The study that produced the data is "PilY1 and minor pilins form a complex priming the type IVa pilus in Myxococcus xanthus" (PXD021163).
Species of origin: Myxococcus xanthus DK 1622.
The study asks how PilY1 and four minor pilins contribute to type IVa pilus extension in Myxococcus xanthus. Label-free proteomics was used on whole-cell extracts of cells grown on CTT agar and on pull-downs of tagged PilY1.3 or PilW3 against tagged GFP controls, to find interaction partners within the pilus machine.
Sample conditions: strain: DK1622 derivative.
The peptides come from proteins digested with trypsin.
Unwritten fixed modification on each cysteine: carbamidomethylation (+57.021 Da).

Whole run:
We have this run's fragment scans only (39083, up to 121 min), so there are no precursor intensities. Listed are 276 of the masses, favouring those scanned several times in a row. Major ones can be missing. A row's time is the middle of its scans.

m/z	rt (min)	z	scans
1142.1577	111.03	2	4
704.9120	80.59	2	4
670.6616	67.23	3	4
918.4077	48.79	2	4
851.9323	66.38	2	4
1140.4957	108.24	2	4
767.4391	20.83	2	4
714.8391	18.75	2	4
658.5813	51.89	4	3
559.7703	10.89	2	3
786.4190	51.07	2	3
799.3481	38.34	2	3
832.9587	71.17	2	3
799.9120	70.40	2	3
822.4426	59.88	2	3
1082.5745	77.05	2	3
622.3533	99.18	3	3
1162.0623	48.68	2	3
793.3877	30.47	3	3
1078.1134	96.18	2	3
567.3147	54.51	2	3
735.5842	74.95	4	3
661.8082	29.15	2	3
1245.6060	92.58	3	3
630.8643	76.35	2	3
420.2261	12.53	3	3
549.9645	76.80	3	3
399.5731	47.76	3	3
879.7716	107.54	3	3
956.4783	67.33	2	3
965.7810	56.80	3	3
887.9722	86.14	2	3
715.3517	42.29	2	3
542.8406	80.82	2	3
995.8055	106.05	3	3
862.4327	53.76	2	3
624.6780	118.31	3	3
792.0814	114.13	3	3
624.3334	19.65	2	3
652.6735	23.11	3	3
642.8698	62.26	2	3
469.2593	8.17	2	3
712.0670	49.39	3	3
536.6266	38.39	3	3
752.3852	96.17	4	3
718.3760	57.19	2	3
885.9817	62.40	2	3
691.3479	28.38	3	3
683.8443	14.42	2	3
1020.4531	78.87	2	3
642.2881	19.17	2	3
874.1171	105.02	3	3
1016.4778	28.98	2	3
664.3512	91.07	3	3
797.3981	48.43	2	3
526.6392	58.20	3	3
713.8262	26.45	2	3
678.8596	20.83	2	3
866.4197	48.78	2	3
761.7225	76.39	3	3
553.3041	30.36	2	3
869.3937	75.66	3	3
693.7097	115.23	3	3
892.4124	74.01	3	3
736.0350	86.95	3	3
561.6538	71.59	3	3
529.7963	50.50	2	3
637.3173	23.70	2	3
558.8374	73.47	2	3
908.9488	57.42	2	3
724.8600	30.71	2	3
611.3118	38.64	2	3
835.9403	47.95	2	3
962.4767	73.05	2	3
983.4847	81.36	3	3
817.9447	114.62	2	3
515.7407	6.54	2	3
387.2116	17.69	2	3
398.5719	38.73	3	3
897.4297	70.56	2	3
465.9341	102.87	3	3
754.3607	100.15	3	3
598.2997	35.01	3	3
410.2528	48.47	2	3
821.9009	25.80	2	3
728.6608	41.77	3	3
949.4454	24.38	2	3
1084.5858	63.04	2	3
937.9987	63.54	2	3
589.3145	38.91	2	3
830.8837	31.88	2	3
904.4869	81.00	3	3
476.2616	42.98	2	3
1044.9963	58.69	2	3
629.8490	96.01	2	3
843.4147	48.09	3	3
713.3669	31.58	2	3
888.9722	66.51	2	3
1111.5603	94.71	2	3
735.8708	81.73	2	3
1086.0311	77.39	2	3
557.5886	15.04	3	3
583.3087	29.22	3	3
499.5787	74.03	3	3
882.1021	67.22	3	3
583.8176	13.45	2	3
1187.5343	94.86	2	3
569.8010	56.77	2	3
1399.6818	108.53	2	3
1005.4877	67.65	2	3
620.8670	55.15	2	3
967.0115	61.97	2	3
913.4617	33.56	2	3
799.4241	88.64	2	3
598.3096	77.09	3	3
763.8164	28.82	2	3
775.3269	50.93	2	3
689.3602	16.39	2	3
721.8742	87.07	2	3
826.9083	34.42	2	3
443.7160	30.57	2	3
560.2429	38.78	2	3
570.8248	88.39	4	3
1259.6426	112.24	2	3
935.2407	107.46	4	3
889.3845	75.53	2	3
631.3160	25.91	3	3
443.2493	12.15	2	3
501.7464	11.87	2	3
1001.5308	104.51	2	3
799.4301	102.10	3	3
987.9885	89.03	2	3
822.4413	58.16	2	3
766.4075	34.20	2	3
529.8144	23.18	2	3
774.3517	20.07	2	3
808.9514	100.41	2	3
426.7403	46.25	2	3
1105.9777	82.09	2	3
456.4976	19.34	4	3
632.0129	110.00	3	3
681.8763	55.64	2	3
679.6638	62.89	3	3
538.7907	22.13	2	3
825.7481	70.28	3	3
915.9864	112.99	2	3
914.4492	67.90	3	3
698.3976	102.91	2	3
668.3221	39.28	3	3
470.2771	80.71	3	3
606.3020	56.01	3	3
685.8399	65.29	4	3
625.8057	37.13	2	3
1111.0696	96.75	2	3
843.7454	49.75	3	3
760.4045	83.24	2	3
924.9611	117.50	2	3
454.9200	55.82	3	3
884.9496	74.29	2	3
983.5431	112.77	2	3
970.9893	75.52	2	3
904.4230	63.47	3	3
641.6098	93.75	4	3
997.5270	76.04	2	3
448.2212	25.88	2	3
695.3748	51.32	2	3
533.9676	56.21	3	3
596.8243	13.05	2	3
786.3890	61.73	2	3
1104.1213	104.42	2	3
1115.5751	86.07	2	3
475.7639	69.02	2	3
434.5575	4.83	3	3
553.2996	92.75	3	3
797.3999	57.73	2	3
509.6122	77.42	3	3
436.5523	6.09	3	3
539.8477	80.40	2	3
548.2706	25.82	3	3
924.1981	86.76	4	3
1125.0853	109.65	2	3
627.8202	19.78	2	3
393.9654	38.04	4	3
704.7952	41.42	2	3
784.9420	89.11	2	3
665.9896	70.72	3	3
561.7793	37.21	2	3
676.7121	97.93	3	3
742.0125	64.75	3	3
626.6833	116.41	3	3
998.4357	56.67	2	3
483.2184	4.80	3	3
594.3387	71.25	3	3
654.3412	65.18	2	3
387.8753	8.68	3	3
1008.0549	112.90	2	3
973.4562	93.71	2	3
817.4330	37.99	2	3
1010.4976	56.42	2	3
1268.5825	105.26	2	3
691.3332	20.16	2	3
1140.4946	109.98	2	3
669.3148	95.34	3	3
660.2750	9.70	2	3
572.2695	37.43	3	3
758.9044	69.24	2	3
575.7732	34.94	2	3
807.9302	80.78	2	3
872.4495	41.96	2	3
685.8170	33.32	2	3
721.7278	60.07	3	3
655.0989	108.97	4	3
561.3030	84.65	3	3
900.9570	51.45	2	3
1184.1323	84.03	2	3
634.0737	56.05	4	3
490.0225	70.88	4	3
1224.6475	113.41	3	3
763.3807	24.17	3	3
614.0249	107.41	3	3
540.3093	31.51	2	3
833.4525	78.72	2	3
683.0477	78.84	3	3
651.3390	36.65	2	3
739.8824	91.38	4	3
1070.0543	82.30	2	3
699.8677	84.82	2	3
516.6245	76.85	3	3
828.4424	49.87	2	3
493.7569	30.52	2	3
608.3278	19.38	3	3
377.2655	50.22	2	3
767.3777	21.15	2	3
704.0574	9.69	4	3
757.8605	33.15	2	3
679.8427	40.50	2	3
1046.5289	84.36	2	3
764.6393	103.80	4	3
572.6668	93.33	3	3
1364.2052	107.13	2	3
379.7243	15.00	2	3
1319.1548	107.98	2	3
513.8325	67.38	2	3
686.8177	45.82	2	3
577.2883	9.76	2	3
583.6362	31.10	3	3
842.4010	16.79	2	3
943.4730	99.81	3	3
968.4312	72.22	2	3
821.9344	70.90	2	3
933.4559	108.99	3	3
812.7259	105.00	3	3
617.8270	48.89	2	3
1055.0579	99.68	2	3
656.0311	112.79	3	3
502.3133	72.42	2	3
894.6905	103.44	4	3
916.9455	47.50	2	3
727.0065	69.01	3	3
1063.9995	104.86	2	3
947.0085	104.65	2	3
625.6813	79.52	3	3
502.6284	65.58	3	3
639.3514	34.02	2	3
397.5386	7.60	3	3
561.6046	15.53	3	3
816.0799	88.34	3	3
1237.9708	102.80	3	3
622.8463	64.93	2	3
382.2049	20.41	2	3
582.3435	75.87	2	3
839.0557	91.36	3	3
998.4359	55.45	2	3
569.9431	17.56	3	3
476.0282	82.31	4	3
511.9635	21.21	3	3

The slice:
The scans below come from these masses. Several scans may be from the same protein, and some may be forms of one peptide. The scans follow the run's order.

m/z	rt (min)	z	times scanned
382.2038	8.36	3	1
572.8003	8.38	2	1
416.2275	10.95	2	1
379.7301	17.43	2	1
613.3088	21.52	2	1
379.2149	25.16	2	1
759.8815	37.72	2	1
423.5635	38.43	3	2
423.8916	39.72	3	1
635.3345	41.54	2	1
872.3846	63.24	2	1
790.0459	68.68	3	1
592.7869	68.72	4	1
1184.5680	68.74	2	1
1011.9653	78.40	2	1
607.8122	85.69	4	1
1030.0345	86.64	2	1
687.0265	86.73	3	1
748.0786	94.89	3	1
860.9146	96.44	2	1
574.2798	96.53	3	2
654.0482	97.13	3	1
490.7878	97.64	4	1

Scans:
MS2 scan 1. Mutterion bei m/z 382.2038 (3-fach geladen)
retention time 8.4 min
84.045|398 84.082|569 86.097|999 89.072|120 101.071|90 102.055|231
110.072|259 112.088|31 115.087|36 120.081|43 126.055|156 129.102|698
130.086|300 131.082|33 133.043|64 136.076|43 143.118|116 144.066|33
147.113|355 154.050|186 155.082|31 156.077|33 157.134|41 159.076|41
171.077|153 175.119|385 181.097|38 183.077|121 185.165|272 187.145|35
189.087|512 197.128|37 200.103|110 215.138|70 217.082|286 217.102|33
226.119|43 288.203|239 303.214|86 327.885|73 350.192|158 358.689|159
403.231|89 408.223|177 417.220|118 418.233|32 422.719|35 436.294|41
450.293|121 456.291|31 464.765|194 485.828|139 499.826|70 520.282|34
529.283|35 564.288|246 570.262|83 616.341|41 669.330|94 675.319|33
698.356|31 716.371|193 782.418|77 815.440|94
Call: SEIVSRNPDK
Posterior probability: 0.99
Runners-up: n/a
Protein: Medium-chain fatty acid--CoA ligase (alkK, Q1CYM5)
Explained peaks: imm. E-H2O = 84.045 | imm. K-NH3 = 84.082 | imm. L/I = 86.097 | imm. E = 102.055 | imm. R-NH3 = 112.088 | y1-H2O = 129.102 | y1-NH3 = 130.086 | y1 = 147.113 | a2 = 189.087 | b2 = 217.082 | y6(2+) = 358.689 | y7(2+) = 408.223 | int(IVSR) = 456.291 | y8(2+) = 464.765 | y9-H2O(2+) = 520.282 | y9(2+) = 529.283 | y6-H2O = 698.356 | y6 = 716.371 | y7 = 815.440

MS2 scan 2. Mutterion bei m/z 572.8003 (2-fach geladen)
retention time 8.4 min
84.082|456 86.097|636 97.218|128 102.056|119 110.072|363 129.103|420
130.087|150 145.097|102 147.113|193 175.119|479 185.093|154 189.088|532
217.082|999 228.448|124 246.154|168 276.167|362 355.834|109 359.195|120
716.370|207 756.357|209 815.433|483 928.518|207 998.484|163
Same neutral mass as scan 1, in a different charge state and at about the same time. Recurring here: that scan's b2, y1, y6 and y7.
Call: SEIVSRNPDK
Posterior probability: 0.99
Runners-up: n/a
Protein: Medium-chain fatty acid--CoA ligase (alkK, Q1CYM5)
Explained peaks: imm. K-NH3 = 84.082 | imm. L/I = 86.097 | imm. E = 102.056 | y1-H2O = 129.103 | y1-NH3 = 130.087 | y1 = 147.113 | a2 = 189.088 | b2 = 217.082 | y3 = 359.195 | y6 = 716.370 | y7 = 815.433 | y8 = 928.518 | b9 = 998.484

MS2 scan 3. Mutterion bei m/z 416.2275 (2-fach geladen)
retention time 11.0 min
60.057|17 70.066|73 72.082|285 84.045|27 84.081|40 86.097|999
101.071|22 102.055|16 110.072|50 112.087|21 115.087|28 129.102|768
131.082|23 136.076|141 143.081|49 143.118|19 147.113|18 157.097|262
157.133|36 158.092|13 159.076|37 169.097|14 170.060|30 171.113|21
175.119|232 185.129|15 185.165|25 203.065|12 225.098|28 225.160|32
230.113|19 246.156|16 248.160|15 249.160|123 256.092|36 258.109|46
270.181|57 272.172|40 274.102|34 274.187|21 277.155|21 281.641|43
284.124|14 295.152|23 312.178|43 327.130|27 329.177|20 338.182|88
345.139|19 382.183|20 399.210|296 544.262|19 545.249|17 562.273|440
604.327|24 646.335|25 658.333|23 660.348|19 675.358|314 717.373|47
Call: GVLYSHR
Posterior probability: 0.99
Runners-up: n/a
Protein: Medium-chain fatty acid--CoA ligase (alkK, Q1CYM5)
Explained peaks: imm. V = 72.082 | imm. L/I = 86.097 | imm. H = 110.072 | imm. R-NH3 = 112.087 | a2 = 129.102 | imm. Y = 136.076 | b2 = 157.097 | y1-NH3 = 158.092 | y1 = 175.119 | int(SH) = 225.098 | int(LY-CO) = 249.160 | b3 = 270.181 | int(LY) = 277.155 | y4(2+) = 281.641 | y2-NH3 = 295.152 | y2 = 312.178 | y5(2+) = 338.182 | y3-NH3 = 382.183 | y3 = 399.210 | y4-H2O = 544.262 | y4-NH3 = 545.249 | y4 = 562.273 | y5-NH3 = 658.333 | y5 = 675.358

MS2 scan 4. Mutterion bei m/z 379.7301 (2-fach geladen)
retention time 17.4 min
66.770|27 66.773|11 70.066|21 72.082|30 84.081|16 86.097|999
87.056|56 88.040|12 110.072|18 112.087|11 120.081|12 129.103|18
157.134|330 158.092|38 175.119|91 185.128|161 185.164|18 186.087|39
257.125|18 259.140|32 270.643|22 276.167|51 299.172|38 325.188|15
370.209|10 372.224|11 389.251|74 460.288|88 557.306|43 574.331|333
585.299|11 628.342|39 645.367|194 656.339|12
Call: LANALTR
Posterior probability: 0.99
Runners-up: n/a
Protein: Medium-chain fatty acid--CoA ligase (alkK, Q1CYM5)
Explained peaks: imm. L/I = 86.097 | imm. N = 87.056 | imm. R-NH3 = 112.087 | a2 = 157.134 | y1-NH3 = 158.092 | y1 = 175.119 | b2 = 185.128 | int(AN) = 186.087 | int(ANA) = 257.125 | y2-NH3 = 259.140 | y2 = 276.167 | b3 = 299.172 | b4 = 370.209 | y3-NH3 = 372.224 | y3 = 389.251 | y4 = 460.288 | y5-NH3 = 557.306 | y5 = 574.331 | y6-NH3 = 628.342 | y6 = 645.367

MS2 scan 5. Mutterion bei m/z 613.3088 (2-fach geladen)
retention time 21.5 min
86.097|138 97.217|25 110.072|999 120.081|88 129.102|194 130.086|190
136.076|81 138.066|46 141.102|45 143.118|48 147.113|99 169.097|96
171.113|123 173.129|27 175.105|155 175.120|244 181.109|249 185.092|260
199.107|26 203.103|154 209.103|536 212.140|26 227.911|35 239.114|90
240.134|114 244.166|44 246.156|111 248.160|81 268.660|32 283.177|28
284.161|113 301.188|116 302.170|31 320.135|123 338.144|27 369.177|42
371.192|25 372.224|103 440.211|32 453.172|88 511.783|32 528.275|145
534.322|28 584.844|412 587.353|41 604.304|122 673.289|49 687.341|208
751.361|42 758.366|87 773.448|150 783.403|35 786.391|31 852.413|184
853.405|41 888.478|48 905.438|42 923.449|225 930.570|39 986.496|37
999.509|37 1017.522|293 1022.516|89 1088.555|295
Call: TTVATYSEAGPK with an M+1 precursor
Posterior probability: 0.90
Runners-up: n/a
Protein: succinate dehydrogenase (sdhA, Q1D6J1)
Explained peaks: y1-H2O = 129.102 | y1-NH3 = 130.086 | imm. Y = 136.076 | y1 = 147.113 | a2 = 175.105 | b2-H2O = 185.092 | b2 = 203.103 | y2 = 244.166 | y3-H2O = 283.177 | b3-H2O = 284.161 | y3 = 301.188 | b3 = 302.170 | y4 = 372.224 | y7 = 751.361 | y8 = 852.413 | y9-H2O = 905.438 | y9 = 923.449 | y10 = 1022.516
Probable co-eluting peptide: HAEDSVVVVDR/2 at m/z 613.31, with y1 = 175.120 | b2 = 209.103 | b3 = 338.144 | b4 = 453.172 | y5 = 587.353 | y7 = 773.448 | y8 = 888.478 | y9 = 1017.522 | y10 = 1088.555

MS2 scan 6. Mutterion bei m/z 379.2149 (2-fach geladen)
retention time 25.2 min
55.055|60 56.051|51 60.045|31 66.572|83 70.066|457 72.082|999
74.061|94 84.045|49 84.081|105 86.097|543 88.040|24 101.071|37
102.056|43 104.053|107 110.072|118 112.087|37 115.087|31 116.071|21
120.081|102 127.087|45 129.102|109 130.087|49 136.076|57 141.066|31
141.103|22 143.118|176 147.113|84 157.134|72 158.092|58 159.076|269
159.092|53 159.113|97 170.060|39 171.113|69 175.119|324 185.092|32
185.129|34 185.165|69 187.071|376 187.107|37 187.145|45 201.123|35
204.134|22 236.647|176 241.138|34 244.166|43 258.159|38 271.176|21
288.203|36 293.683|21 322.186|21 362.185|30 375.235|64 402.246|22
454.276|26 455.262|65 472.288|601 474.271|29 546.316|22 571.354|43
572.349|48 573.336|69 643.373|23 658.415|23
Call: DAVPSIR
Posterior probability: 0.70
Runners-up: DAVPSLR, 0.30
Protein: Medium-chain fatty acid--CoA ligase (alkK, Q1CYM5)
Explained peaks for the first candidate: imm. S = 60.045 | imm. P = 70.066 | imm. V = 72.082 | imm. L/I = 86.097 | a1 = 88.040 | imm. R-NH3 = 112.087 | int(AV-CO) = 143.118 | y1-NH3 = 158.092 | a2 = 159.076 | int(AV) = 171.113 | y1 = 175.119 | int(PS) = 185.092 | b2 = 187.071 | int(SI) = 201.123 | y4(2+) = 236.647 | y2-NH3 = 271.176 | y2 = 288.203 | y3 = 375.235 | y4-H2O = 454.276 | y4-NH3 = 455.262 | y4 = 472.288 | y5 = 571.354

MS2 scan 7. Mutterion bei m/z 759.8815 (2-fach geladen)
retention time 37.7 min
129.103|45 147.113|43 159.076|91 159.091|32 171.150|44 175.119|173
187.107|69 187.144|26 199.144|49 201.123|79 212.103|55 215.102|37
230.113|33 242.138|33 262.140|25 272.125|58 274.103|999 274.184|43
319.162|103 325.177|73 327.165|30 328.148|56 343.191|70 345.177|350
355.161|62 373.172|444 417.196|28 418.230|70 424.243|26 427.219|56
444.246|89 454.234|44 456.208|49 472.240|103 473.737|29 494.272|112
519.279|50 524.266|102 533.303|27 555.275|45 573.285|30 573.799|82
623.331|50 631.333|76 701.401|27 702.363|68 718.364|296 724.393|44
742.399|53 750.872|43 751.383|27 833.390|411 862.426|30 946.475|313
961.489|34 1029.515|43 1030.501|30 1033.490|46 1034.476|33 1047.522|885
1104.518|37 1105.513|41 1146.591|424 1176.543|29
Call: TGDVVTIDSHGYVR
Posterior probability: 0.99
Runners-up: n/a
Protein: Medium-chain fatty acid--CoA ligase (alkK, Q1CYM5)
Explained peaks: b2 = 159.076 | int(VV-CO) = 171.150 | y1 = 175.119 | int(DV-CO) = 187.107 | int(VV) = 199.144 | int(VT) = 201.123 | int(DV) = 215.102 | int(GDV) = 272.125 | b3 = 274.103 | y2 = 274.184 | a4 = 345.177 | b4-H2O = 355.161 | b4 = 373.172 | y7(2+) = 417.196 | a5 = 444.246 | b5-H2O = 454.234 | b5 = 472.240 | y8(2+) = 473.737 | y4 = 494.272 | y9(2+) = 524.266 | b6-H2O = 555.275 | b6 = 573.285 | y10(2+) = 573.799 | y11(2+) = 623.331 | y5 = 631.333 | y6 = 718.364 | parent-H2O(2+) = 750.872 | y7 = 833.390 | y8 = 946.475 | y9-H2O = 1029.515 | y9-NH3 = 1030.501 | y9 = 1047.522 | y10 = 1146.591

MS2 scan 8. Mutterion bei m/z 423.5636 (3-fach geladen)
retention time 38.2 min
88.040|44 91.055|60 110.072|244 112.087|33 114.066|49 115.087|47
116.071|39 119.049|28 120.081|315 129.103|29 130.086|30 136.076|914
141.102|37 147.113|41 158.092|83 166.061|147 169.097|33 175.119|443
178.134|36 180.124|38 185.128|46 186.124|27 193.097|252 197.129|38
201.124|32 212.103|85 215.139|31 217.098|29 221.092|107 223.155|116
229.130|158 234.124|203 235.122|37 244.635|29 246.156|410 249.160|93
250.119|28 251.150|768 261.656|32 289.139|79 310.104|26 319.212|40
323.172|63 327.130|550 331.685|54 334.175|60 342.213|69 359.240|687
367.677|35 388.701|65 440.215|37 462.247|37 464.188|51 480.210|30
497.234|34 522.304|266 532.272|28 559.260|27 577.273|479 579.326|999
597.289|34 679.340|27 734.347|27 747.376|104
Call: LHPNDLGYIAR
Posterior probability: 0.99
Runners-up: n/a
Protein: Medium-chain fatty acid--CoA ligase (alkK, Q1CYM5)
Explained peaks: imm. D = 88.040 | imm. H = 110.072 | imm. R-NH3 = 112.087 | imm. Y = 136.076 | y1-NH3 = 158.092 | y1 = 175.119 | y3(2+) = 180.124 | int(IA) = 185.128 | int(GY-CO) = 193.097 | int(PN) = 212.103 | int(GY) = 221.092 | a2 = 223.155 | y2-NH3 = 229.130 | y2 = 246.156 | b2 = 251.150 | y4(2+) = 261.656 | b5(2+) = 289.139 | int(PND) = 327.130 | int(LGY) = 334.175 | y3-NH3 = 342.213 | y3 = 359.240 | int(PNDL) = 440.215 | b4 = 462.247 | int(HPND) = 464.188 | int(PNDLG) = 497.234 | y4 = 522.304 | b5-H2O = 559.260 | b5 = 577.273 | y5 = 579.326 | b7 = 747.376

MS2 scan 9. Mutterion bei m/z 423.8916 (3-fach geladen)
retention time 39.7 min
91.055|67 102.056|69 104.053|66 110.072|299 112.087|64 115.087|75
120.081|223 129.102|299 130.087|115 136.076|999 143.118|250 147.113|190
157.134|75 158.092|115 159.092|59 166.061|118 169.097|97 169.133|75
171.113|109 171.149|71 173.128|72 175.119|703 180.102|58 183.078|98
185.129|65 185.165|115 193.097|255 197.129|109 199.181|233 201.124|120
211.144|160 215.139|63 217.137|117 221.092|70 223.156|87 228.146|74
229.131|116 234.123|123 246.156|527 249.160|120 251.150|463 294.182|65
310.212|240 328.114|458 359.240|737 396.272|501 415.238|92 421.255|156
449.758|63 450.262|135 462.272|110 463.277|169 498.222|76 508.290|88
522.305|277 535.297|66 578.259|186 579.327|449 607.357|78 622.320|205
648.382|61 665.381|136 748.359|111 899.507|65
Relative to scan 8, the neutral mass is about 0.98 Da heavier. The peaks in common include scan 8's b2, y1, y2, y3, y4 and y5. Shifted by that mass: that scan's b5 to 578.259, b7 to 748.359.
Call: LHPN(+0.98)DLGYIAR
Posterior probability: 0.95
Runners-up: n/a
Protein: Medium-chain fatty acid--CoA ligase (alkK, Q1CYM5)
Explained peaks: imm. H = 110.072 | imm. R-NH3 = 112.087 | imm. Y = 136.076 | int(LG-CO) = 143.118 | int(IA-CO) = 157.134 | y1-NH3 = 158.092 | int(LG) = 171.113 | y1 = 175.119 | int(IA) = 185.129 | int(GY-CO) = 193.097 | int(GY) = 221.092 | a2 = 223.156 | y2-H2O = 228.146 | y2-NH3 = 229.131 | y2 = 246.156 | b2 = 251.150 | int(PN(+0.98)D) = 328.114 | y3 = 359.240 | int(PN(+0.98)DLG) = 498.222 | y4 = 522.305 | b5 = 578.259 | y5 = 579.327 | b7 = 748.359

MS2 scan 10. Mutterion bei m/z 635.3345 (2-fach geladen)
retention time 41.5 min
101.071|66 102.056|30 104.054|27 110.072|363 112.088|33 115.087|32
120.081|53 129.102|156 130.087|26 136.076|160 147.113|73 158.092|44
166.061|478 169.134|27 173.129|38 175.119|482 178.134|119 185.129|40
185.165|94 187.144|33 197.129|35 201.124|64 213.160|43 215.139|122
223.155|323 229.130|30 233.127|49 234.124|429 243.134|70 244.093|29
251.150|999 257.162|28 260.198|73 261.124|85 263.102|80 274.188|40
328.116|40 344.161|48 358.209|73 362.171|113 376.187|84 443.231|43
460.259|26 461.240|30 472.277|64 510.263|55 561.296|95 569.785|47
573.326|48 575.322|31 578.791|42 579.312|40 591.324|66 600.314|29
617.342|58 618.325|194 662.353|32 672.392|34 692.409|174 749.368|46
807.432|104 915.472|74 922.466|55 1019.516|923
Call: LHPN(+0.98)DLGYIAR
Posterior probability: 0.99
Runners-up: n/a
Protein: Medium-chain fatty acid--CoA ligase (alkK, Q1CYM5)
Explained peaks: imm. H = 110.072 | imm. R-NH3 = 112.088 | imm. Y = 136.076 | y1-NH3 = 158.092 | y1 = 175.119 | int(IA) = 185.129 | a2 = 223.155 | y2-NH3 = 229.130 | b2 = 251.150 | int(PN(+0.98)D) = 328.116 | y9(2+) = 510.263 | y10-H2O(2+) = 569.785 | y10(2+) = 578.791 | y6 = 692.409 | y7 = 807.432 | y8 = 922.466 | y9 = 1019.516

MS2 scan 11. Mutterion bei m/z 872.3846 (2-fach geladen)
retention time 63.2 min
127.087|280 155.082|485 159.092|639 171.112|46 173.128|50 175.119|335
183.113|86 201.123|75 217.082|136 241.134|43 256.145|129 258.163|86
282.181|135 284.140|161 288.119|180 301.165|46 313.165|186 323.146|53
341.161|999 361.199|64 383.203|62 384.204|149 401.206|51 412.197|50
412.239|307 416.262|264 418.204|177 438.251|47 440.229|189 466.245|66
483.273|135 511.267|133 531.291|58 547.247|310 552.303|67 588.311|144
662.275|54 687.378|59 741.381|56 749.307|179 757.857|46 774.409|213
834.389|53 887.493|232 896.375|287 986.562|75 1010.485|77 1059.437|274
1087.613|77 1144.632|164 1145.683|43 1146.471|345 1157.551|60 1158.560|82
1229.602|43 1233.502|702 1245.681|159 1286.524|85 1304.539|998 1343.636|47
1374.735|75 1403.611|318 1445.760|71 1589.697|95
Call: GPWVASSYFSDEGADR
Posterior probability: 0.99
Runners-up: n/a
Protein: Medium-chain fatty acid--CoA ligase (alkK, Q1CYM5)
Explained peaks: a2 = 127.087 | b2 = 155.082 | imm. W = 159.092 | int(VA) = 171.112 | y1 = 175.119 | int(PW-CO) = 256.145 | int(PW) = 284.140 | a3 = 313.165 | b3 = 341.161 | y4 = 418.204 | b4 = 440.229 | a5 = 483.273 | b5 = 511.267 | y5 = 547.247 | y6 = 662.275 | y7 = 749.307 | y8 = 896.375 | y9 = 1059.437 | y10 = 1146.471 | y11 = 1233.502 | y12-H2O = 1286.524 | y12 = 1304.539 | y13 = 1403.611 | y14 = 1589.697

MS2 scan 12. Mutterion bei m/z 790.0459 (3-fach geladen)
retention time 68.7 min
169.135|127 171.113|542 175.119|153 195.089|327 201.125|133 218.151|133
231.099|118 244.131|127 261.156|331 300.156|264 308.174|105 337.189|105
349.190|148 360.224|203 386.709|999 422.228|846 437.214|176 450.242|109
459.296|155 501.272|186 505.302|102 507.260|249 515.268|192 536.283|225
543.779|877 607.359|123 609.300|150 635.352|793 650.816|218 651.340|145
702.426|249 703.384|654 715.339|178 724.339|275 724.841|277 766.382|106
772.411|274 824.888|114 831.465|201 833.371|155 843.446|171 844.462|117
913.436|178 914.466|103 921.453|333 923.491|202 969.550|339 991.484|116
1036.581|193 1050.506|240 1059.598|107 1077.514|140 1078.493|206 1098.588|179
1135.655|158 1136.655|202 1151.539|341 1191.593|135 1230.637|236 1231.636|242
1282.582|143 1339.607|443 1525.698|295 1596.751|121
Call: HGLEVVHAWGMTEMSPVGTMAK
Posterior probability: 0.99
Runners-up: n/a
Protein: Medium-chain fatty acid--CoA ligase (alkK, Q1CYM5)
Explained peaks: int(GL) = 171.113 | b2 = 195.089 | y2-NH3 = 201.125 | y2 = 218.151 | int(TE) = 231.099 | int(GLE) = 300.156 | b3 = 308.174 | y3 = 349.190 | b7(2+) = 386.709 | b8(2+) = 422.228 | b4 = 437.214 | y4 = 450.242 | y5 = 507.260 | b9(2+) = 515.268 | b5 = 536.283 | b10(2+) = 543.779 | a6 = 607.359 | b11(2+) = 609.300 | b6 = 635.352 | b12-H2O(2+) = 650.816 | y7 = 703.384 | b13-H2O(2+) = 715.339 | b13(2+) = 724.339 | b13(2+) iso1 = 724.841 | b7 = 772.411 | b15(2+) = 833.371 | b8 = 843.446 | y9 = 921.453 | y10 = 1050.506 | y11 = 1151.539 | y12 = 1282.582 | y13 = 1339.607 | y14 = 1525.698 | y15 = 1596.751

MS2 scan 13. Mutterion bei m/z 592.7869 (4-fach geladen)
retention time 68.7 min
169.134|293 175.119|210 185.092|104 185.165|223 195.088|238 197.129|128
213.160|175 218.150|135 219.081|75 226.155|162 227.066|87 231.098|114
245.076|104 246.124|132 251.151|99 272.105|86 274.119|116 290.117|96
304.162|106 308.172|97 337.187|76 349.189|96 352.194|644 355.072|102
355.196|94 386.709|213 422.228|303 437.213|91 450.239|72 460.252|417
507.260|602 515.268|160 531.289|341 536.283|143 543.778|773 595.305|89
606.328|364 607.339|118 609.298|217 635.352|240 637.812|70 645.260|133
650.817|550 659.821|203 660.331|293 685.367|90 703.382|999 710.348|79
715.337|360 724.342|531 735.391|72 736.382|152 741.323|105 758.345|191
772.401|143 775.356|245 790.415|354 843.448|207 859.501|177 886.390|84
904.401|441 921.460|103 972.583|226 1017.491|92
The same neutral mass as scan 12, in a different charge state and at about the same time. Recurring here: scan 12's b11(2+), b13(2+), y2, y3, y4, y5, y7 and y9.
Call: HGLEVVHAWGMTEMSPVGTMAK
Posterior probability: 0.99
Runners-up: n/a
Protein: Medium-chain fatty acid--CoA ligase (alkK, Q1CYM5)
Explained peaks: int(PV-CO) = 169.134 | int(SP) = 185.092 | b2 = 195.088 | int(PV) = 197.129 | y2 = 218.150 | int(MS) = 219.081 | int(TE) = 231.098 | int(GMT-H2O) = 272.105 | int(GMT) = 290.117 | b3 = 308.172 | y3 = 349.189 | y7(2+) = 352.194 | int(PVGT) = 355.196 | b7(2+) = 386.709 | b8(2+) = 422.228 | b4 = 437.213 | y4 = 450.239 | y5 = 507.260 | b9(2+) = 515.268 | b5 = 536.283 | b10(2+) = 543.778 | y6 = 606.328 | b11(2+) = 609.298 | b6 = 635.352 | b12-H2O(2+) = 650.817 | b12(2+) = 659.821 | y7-H2O = 685.367 | y7 = 703.382 | b13-H2O(2+) = 715.337 | b13(2+) = 724.342 | y8 = 790.415 | b8 = 843.448 | y9 = 921.460
Probable co-eluting peptide: SWEQNLIEDEAGVER/3 at m/z 592.28, with y1 = 175.119 | b2 = 274.119 | y2 = 304.162 | y4 = 460.252 | y5 = 531.289 | b5 = 645.260 | y6 = 660.331 | b6 = 758.345 | y7 = 775.356 | y8 = 904.401 | y9 = 1017.491

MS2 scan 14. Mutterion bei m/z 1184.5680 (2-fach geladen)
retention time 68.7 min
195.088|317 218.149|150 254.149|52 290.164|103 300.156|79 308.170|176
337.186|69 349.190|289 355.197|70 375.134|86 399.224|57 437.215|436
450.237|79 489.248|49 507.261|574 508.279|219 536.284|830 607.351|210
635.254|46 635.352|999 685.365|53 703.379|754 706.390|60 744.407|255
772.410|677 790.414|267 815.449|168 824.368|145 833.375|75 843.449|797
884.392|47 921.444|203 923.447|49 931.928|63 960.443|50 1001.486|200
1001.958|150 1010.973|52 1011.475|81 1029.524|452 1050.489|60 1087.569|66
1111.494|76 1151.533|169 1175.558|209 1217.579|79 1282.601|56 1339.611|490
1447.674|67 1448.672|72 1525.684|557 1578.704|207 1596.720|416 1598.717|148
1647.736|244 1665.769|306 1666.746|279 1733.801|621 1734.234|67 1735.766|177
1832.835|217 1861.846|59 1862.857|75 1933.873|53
Same neutral mass as scan 13, in a different charge state and at about the same time. The peaks in common include that scan's b8, y2, y3, y4, y5, y7, y8 and y9.
Call: HGLEVVHAWGMTEMSPVGTMAK
Posterior probability: 0.99
Runners-up: n/a
Protein: Medium-chain fatty acid--CoA ligase (alkK, Q1CYM5)
Explained peaks: b2 = 195.088 | y2 = 218.149 | int(PVG) = 254.149 | b3-H2O = 290.164 | int(GLE) = 300.156 | b3 = 308.170 | y3 = 349.190 | int(PVGT) = 355.197 | int(GLEV) = 399.224 | b4 = 437.215 | y4 = 450.237 | y5-H2O = 489.248 | y5 = 507.261 | b5 = 536.284 | b6 = 635.352 | y7-H2O = 685.365 | y7 = 703.379 | b7 = 772.410 | y8 = 790.414 | a8 = 815.449 | b15-H2O(2+) = 824.368 | b15(2+) = 833.375 | b8 = 843.449 | y9 = 921.444 | b19-H2O(2+) = 1001.486 | b9 = 1029.524 | y10 = 1050.489 | b21(2+) = 1111.494 | y11 = 1151.533 | parent-H2O(2+) = 1175.558 | b11 = 1217.579 | y12 = 1282.601 | y13 = 1339.611 | b13 = 1447.674 | b13 iso1 = 1448.672 | y14 = 1525.684 | b14 = 1578.704 | y15 = 1596.720 | b15-H2O = 1647.736 | b15 = 1665.769 | y16 = 1733.801 | y17 = 1832.835 | b17 = 1861.846 | b17 iso1 = 1862.857

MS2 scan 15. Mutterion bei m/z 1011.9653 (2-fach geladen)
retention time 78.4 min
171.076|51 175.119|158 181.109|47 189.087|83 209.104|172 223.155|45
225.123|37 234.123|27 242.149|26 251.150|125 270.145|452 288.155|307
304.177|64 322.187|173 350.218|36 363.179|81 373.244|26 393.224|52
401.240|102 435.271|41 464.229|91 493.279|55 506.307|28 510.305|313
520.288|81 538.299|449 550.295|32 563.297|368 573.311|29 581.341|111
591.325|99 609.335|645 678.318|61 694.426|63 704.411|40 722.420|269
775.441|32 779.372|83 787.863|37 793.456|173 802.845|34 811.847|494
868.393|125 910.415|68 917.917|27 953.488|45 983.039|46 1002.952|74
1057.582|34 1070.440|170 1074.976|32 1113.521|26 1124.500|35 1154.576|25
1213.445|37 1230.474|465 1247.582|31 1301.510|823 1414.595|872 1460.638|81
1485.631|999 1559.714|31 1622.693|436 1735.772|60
Call: STVLHALACCMTDVTGMR
Posterior probability: 0.99
Runners-up: n/a
Protein: Medium-chain fatty acid--CoA ligase (alkK, Q1CYM5)
Explained peaks: b2-H2O = 171.076 | y1 = 175.119 | int(HA-CO) = 181.109 | b2 = 189.087 | int(HA) = 209.104 | int(LH-CO) = 223.155 | int(LH) = 251.150 | b3-H2O = 270.145 | b3 = 288.155 | int(LHA) = 322.187 | int(VLH) = 350.218 | y3 = 363.179 | a4 = 373.244 | int(HALA) = 393.224 | b4 = 401.240 | int(LHAL) = 435.271 | y4 = 464.229 | a5 = 510.305 | b5-H2O = 520.288 | b5 = 538.299 | y5 = 563.297 | a6 = 581.341 | b6-H2O = 591.325 | b6 = 609.335 | y6 = 678.318 | a7 = 694.426 | b7-H2O = 704.411 | b7 = 722.420 | b8-H2O = 775.441 | y7 = 779.372 | b8 = 793.456 | y14-H2O(2+) = 802.845 | y14(2+) = 811.847 | y15(2+) = 868.393 | y8 = 910.415 | y16(2+) = 917.917 | b9 = 953.488 | parent-H2O(2+) = 1002.952 | y9 = 1070.440 | b10 = 1113.521 | y10-NH3 = 1213.445 | y10 = 1230.474 | y11 = 1301.510 | y12 = 1414.595 | b13 = 1460.638 | y13 = 1485.631 | b14 = 1559.714 | y14 = 1622.693 | y15 = 1735.772

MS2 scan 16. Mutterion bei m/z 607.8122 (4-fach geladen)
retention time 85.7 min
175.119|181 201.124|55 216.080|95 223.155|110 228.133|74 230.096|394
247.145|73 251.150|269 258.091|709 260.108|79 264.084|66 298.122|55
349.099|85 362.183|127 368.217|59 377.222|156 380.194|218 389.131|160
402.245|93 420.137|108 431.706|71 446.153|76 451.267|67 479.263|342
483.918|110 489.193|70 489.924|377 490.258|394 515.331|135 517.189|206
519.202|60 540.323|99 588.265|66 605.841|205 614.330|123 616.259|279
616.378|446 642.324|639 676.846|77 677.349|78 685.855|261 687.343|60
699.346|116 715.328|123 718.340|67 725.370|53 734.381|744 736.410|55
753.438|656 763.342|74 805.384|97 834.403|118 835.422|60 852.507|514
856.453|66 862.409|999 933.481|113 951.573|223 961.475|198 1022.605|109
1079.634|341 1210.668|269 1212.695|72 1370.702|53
Call: HLEVYYGVPCMGAVVHTLNLR
Posterior probability: 0.99
Runners-up: n/a
Protein: Medium-chain fatty acid--CoA ligase (alkK, Q1CYM5)
Explained peaks: y1 = 175.119 | a2 = 223.155 | int(LN) = 228.133 | int(PC-CO) = 230.096 | b2 = 251.150 | int(PC) = 258.091 | int(MGA) = 260.108 | int(CMG) = 349.099 | b3-H2O = 362.183 | y6-H2O(2+) = 368.217 | y6(2+) = 377.222 | b3 = 380.194 | int(PCM) = 389.131 | y3 = 402.245 | int(CMGA) = 420.137 | b7(2+) = 431.706 | int(PCMG) = 446.153 | a4 = 451.267 | b4 = 479.263 | y13(3+) = 489.924 | y13(3+) iso1 = 490.258 | y4 = 515.331 | int(PCMGA) = 517.189 | y10(2+) = 540.323 | y11(2+) = 605.841 | a5 = 614.330 | int(PCMGAV) = 616.259 | y5 = 616.378 | b5 = 642.324 | y12-H2O(2+) = 676.846 | y12-NH3(2+) = 677.349 | y12(2+) = 685.855 | y13-H2O(2+) = 725.370 | y13(2+) = 734.381 | y6-NH3 = 736.410 | y6 = 753.438 | b6 = 805.384 | y7 = 852.507 | b7 = 862.409 | a8 = 933.481 | y8 = 951.573 | b8 = 961.475 | y9 = 1022.605 | y10 = 1079.634 | y11 = 1210.668 | y12 = 1370.702

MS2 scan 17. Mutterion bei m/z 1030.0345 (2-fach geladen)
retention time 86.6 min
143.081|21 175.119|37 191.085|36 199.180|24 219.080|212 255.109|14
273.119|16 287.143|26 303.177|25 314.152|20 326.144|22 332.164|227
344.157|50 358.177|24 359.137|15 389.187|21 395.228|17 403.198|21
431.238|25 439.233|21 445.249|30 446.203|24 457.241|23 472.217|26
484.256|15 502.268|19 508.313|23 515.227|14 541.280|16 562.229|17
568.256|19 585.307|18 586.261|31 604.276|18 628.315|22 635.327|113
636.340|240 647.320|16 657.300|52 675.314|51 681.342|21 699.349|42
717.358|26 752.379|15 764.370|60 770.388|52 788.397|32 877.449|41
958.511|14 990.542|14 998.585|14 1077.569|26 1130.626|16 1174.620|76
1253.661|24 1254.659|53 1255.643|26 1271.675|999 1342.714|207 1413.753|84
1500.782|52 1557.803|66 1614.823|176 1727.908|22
Call: SMLIGGSAAPPSLIEGFQQR
Posterior probability: 0.99
Runners-up: n/a
Protein: Medium-chain fatty acid--CoA ligase (alkK, Q1CYM5)
Explained peaks: int(AA) = 143.081 | y1 = 175.119 | a2 = 191.085 | b2 = 219.080 | int(GGSA) = 273.119 | y2 = 303.177 | b3-H2O = 314.152 | b3 = 332.164 | int(PPSL) = 395.228 | y3 = 431.238 | b4 = 445.249 | b5-H2O = 484.256 | b5 = 502.268 | int(PPSLI) = 508.313 | b6-H2O = 541.280 | b7-H2O = 628.315 | y5 = 635.327 | y11(2+) = 636.340 | b8-H2O = 699.349 | b8 = 717.358 | y6 = 764.370 | b9-H2O = 770.388 | b9 = 788.397 | y7 = 877.449 | y8 = 990.542 | y9 = 1077.569 | y10 = 1174.620 | y11-H2O = 1253.661 | y11-NH3 = 1254.659 | y11 = 1271.675 | y12 = 1342.714 | y13 = 1413.753 | y14 = 1500.782 | y15 = 1557.803 | y16 = 1614.823 | y17 = 1727.908

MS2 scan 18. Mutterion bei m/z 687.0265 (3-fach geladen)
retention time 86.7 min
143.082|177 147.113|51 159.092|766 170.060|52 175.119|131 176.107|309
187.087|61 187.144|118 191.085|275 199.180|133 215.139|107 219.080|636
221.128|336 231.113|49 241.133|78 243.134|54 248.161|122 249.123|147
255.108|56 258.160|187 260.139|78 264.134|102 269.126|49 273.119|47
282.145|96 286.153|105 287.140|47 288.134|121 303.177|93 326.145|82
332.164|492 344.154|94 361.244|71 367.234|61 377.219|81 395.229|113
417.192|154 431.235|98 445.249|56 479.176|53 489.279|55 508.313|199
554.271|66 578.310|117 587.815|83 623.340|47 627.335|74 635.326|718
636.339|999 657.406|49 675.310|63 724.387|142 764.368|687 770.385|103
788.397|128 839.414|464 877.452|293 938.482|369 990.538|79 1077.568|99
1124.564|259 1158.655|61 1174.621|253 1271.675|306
Same neutral mass as scan 17, in a different charge state and at about the same time. Recurring here: scan 17's y5, y6, y7, y8, y9, y10, y11 and y11(2+).
Call: SMLIGGSAAPPSLIEGFQQR
Posterior probability: 0.99
Runners-up: n/a
Protein: Medium-chain fatty acid--CoA ligase (alkK, Q1CYM5)
Explained peaks: int(AA) = 143.082 | y1 = 175.119 | a2 = 191.085 | int(IE-CO) = 215.139 | b2 = 219.080 | int(IE) = 243.134 | int(PPS-H2O) = 264.134 | int(GGSA) = 273.119 | int(PPS) = 282.145 | y2-NH3 = 286.153 | y2 = 303.177 | b3 = 332.164 | int(PPSL) = 395.229 | y3 = 431.235 | b4 = 445.249 | y4 = 578.310 | y10(2+) = 587.815 | y11-H2O(2+) = 627.335 | y5 = 635.326 | y11(2+) = 636.339 | y6 = 764.368 | b9-H2O = 770.385 | b9 = 788.397 | y7 = 877.452 | y8 = 990.538 | y9 = 1077.568 | y10 = 1174.621 | y11 = 1271.675
Probable co-eluting peptide: FTWVDTDFLTK/2 at m/z 686.84, with y1 = 147.113 | y2 = 248.161 | b2 = 249.123 | y3 = 361.244 | y4 = 508.313 | y5 = 623.340 | y6 = 724.387 | y7 = 839.414 | y8 = 938.482 | y9 = 1124.564

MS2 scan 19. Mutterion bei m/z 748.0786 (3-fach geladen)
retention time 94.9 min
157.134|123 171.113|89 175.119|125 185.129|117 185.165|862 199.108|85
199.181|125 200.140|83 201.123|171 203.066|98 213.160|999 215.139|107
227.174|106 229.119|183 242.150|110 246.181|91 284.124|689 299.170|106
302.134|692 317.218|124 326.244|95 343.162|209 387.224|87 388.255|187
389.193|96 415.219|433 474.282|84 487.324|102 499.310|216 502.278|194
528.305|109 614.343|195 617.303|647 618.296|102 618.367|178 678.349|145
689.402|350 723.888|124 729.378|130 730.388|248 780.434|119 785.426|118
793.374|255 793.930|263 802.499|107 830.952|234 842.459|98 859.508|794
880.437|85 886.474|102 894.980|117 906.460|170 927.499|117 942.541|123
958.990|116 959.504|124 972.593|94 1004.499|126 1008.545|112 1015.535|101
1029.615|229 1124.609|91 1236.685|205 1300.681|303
Call: LVLPGPHLDPPSLLDLM(+15.99)AAEK
Posterior probability: 0.90
Runners-up: n/a
Protein: Medium-chain fatty acid--CoA ligase (alkK, Q1CYM5)
Explained peaks: a2 = 185.165 | b2 = 213.160 | b3 = 326.244 | int(PGPH) = 389.193 | int(PGPHL) = 502.278 | int(PGPHLD) = 617.303 | y6 = 678.349 | y7-CH4SO = 729.378 | y7 = 793.374 | y8-CH4SO = 842.459 | y8 = 906.460 | b9 = 942.541 | y18(2+) = 958.990 | y19(2+) = 1015.535 | y12-CH4SO = 1236.685 | y12 = 1300.681

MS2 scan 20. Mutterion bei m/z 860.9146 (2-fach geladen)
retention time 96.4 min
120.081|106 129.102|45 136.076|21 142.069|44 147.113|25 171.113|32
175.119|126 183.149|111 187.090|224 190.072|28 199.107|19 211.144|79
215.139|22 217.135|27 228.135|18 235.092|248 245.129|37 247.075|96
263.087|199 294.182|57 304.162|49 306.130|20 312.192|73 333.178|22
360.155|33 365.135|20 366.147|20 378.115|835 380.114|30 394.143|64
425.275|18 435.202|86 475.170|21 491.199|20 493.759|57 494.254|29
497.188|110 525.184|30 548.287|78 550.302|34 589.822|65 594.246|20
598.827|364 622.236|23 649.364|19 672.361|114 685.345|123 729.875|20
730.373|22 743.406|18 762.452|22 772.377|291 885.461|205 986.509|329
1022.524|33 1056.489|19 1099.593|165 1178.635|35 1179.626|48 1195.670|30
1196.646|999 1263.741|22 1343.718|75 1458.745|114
Call: MMDFPLTLSHLMER
Posterior probability: 0.99
Runners-up: n/a
Protein: Medium-chain fatty acid--CoA ligase (alkK, Q1CYM5)
Explained peaks: imm. F = 120.081 | y1 = 175.119 | int(PL-CO) = 183.149 | int(PL) = 211.144 | int(LT) = 215.139 | int(FP-CO) = 217.135 | a2 = 235.092 | int(FP) = 245.129 | int(MD) = 247.075 | b2 = 263.087 | int(PLT-H2O) = 294.182 | y2 = 304.162 | int(PLT) = 312.192 | int(DFP) = 360.155 | b3 = 378.115 | int(MDF) = 394.143 | int(PLTL) = 425.275 | y3 = 435.202 | int(MDFP) = 491.199 | y8(2+) = 493.759 | a4 = 497.188 | b4 = 525.184 | y4 = 548.287 | y9(2+) = 550.302 | y10-H2O(2+) = 589.822 | a5 = 594.246 | y10(2+) = 598.827 | b5 = 622.236 | int(PLTLSH) = 649.364 | y11(2+) = 672.361 | y5 = 685.345 | y12(2+) = 729.875 | y12(2+) iso1 = 730.373 | y6 = 772.377 | y7 = 885.461 | y8 = 986.509 | y9 = 1099.593 | y10-H2O = 1178.635 | y10-NH3 = 1179.626 | y10 = 1196.646 | y11 = 1343.718 | y12 = 1458.745

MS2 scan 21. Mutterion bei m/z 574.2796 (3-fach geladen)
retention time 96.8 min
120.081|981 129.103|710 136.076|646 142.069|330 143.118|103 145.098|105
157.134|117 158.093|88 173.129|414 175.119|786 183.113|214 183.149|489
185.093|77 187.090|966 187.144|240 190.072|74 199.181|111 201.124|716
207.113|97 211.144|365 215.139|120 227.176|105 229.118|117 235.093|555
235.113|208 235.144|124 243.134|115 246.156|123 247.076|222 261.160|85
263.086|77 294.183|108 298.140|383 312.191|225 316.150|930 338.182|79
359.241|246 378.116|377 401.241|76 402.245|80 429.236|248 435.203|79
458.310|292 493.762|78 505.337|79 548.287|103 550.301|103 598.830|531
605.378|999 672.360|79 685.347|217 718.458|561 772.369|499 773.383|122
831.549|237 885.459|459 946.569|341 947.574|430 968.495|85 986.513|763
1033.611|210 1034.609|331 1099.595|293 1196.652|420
Same neutral mass as scan 20, in a different charge state and at about the same time. Recurring here: that scan's y7, y8, y8(2+), y9, y9(2+), y10, y10(2+) and y11(2+).
Call: MMDFPLTLSHLMER
Posterior probability: 0.99
Runners-up: n/a
Protein: Medium-chain fatty acid--CoA ligase (alkK, Q1CYM5)
Explained peaks: imm. F = 120.081 | y1-NH3 = 158.093 | y1 = 175.119 | a2 = 235.093 | b2 = 263.086 | int(PLT-H2O) = 294.183 | int(PLT) = 312.191 | int(LSH) = 338.182 | b3 = 378.116 | y3 = 435.203 | y8(2+) = 493.762 | y4 = 548.287 | y9(2+) = 550.301 | y10(2+) = 598.830 | y11(2+) = 672.360 | y5 = 685.347 | y6 = 772.369 | y7 = 885.459 | y8-H2O = 968.495 | y8 = 986.513 | y9 = 1099.595 | y10 = 1196.652
Probable co-eluting peptide: LSDLLFVLAR/2 at m/z 573.85, with b2 = 201.124 | y2 = 246.156 | b3 = 316.150 | y3 = 359.241 | b4 = 429.236 | y4 = 458.310 | y5 = 605.378 | y6 = 718.458 | y7 = 831.549 | y8 = 946.569 | y9 = 1033.611

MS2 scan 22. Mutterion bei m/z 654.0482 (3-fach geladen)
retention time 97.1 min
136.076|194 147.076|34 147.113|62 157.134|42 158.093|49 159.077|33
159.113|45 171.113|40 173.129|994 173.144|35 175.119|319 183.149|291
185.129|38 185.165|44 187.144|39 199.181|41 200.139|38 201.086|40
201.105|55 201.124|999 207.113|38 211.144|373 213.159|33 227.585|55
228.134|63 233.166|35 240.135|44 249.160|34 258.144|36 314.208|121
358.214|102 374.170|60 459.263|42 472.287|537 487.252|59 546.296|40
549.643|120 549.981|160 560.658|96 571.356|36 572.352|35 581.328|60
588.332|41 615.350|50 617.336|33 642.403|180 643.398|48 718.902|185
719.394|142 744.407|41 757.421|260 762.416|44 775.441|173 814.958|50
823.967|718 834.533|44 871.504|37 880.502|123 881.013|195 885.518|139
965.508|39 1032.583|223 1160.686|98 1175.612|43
Call: SLLPLFEKFKDAVPSIR
Posterior probability: 0.99
Runners-up: n/a
Protein: Medium-chain fatty acid--CoA ligase (alkK, Q1CYM5)
Explained peaks: y1-NH3 = 158.093 | int(AV) = 171.113 | a2 = 173.129 | y1 = 175.119 | int(LP-CO) = 183.149 | b2 = 201.124 | int(LP) = 211.144 | y4-NH3(2+) = 228.134 | int(EK-H2O) = 240.135 | int(EK) = 258.144 | b3 = 314.208 | int(PLF) = 358.214 | y4 = 472.287 | int(PLFE) = 487.252 | y14(3+) = 549.643 | y14(3+) iso1 = 549.981 | y5 = 571.356 | int(PLFEK) = 615.350 | y12(2+) = 718.902 | y7 = 757.421 | int(PLFEKF) = 762.416 | y13(2+) = 775.441 | y14-H2O(2+) = 814.958 | y14(2+) = 823.967 | y15-H2O(2+) = 871.504 | y15(2+) = 880.502 | y8 = 885.518 | y9 = 1032.583 | y10 = 1160.686

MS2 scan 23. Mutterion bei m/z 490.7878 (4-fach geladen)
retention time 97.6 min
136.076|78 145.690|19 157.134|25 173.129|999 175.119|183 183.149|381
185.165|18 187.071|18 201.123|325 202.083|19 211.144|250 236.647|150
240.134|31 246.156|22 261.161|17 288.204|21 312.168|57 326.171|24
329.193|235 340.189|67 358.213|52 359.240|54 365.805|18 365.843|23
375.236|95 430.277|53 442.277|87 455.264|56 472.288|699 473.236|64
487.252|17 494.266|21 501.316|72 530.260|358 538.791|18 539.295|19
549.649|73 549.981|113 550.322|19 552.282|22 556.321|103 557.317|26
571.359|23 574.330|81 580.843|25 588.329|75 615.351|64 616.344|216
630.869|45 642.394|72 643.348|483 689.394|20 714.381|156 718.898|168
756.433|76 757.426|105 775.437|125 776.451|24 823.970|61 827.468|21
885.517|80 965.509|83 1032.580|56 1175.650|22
The same neutral mass as scan 22, at another charge. Shared peaks include scan 22's y5, y7, y8, y9, y12(2+), y13(2+), y14(2+) and y14(3+).
Call: SLLPLFEKFKDAVPSIR
Posterior probability: 0.99
Runners-up: n/a
Protein: Medium-chain fatty acid--CoA ligase (alkK, Q1CYM5)
Explained peaks: a2 = 173.129 | y1 = 175.119 | int(LP-CO) = 183.149 | int(DA) = 187.071 | b2 = 201.123 | int(LP) = 211.144 | y4(2+) = 236.647 | int(LF) = 261.161 | y2 = 288.204 | y3-NH3 = 358.213 | y3 = 375.236 | y4-NH3 = 455.264 | y4 = 472.288 | int(PLFE) = 487.252 | y14(3+) = 549.649 | y14(3+) iso1 = 549.981 | int(FEKF) = 552.282 | y5 = 571.359 | y10(2+) = 580.843 | int(PLFEK) = 615.351 | y6 = 642.394 | y12(2+) = 718.898 | y7 = 757.426 | y13(2+) = 775.437 | y14(2+) = 823.970 | y8 = 885.517 | y9 = 1032.580

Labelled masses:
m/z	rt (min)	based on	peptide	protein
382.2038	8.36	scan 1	SEIVSRNPDK	alkK
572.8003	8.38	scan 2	SEIVSRNPDK	alkK
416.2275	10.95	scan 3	GVLYSHR	alkK
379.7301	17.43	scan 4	LANALTR	alkK
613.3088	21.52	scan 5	TTVATYSEAGPK with an M+1 precursor	sdhA
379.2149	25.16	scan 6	DAVPSIR (I or L uncertain)	alkK
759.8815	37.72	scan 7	TGDVVTIDSHGYVR	alkK
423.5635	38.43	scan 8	LHPNDLGYIAR	alkK
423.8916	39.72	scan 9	LHPN(+0.98)DLGYIAR	alkK
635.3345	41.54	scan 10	LHPN(+0.98)DLGYIAR	alkK
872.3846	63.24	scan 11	GPWVASSYFSDEGADR	alkK
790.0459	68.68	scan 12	HGLEVVHAWGMTEMSPVGTMAK	alkK
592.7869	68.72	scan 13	HGLEVVHAWGMTEMSPVGTMAK	alkK
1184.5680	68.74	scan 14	HGLEVVHAWGMTEMSPVGTMAK	alkK
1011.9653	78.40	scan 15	STVLHALACCMTDVTGMR	alkK
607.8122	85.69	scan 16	HLEVYYGVPCMGAVVHTLNLR	alkK
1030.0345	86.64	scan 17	SMLIGGSAAPPSLIEGFQQR	alkK
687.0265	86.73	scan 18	SMLIGGSAAPPSLIEGFQQR	alkK
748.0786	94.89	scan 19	LVLPGPHLDPPSLLDLM(+15.99)AAEK	alkK
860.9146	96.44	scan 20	MMDFPLTLSHLMER	alkK
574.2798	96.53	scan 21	MMDFPLTLSHLMER	alkK
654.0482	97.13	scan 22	SLLPLFEKFKDAVPSIR	alkK
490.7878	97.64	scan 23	SLLPLFEKFKDAVPSIR	alkK

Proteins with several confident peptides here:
- Scans 1, 2, 3, 4, 6, 7, 8, 9, 10, 11, 12, 13, 14, 15, 16, 17, 18, 19, 20, 21, 22 and 23: 14 peptides of Medium-chain fatty acid--CoA ligase (alkK, Q1CYM5). These scans cover residues 6-19, 27-36, 53-59, 78-109, 121-137, 191-215, 245-265, 297-338, 391-406 and 415-428 of its 547 residues.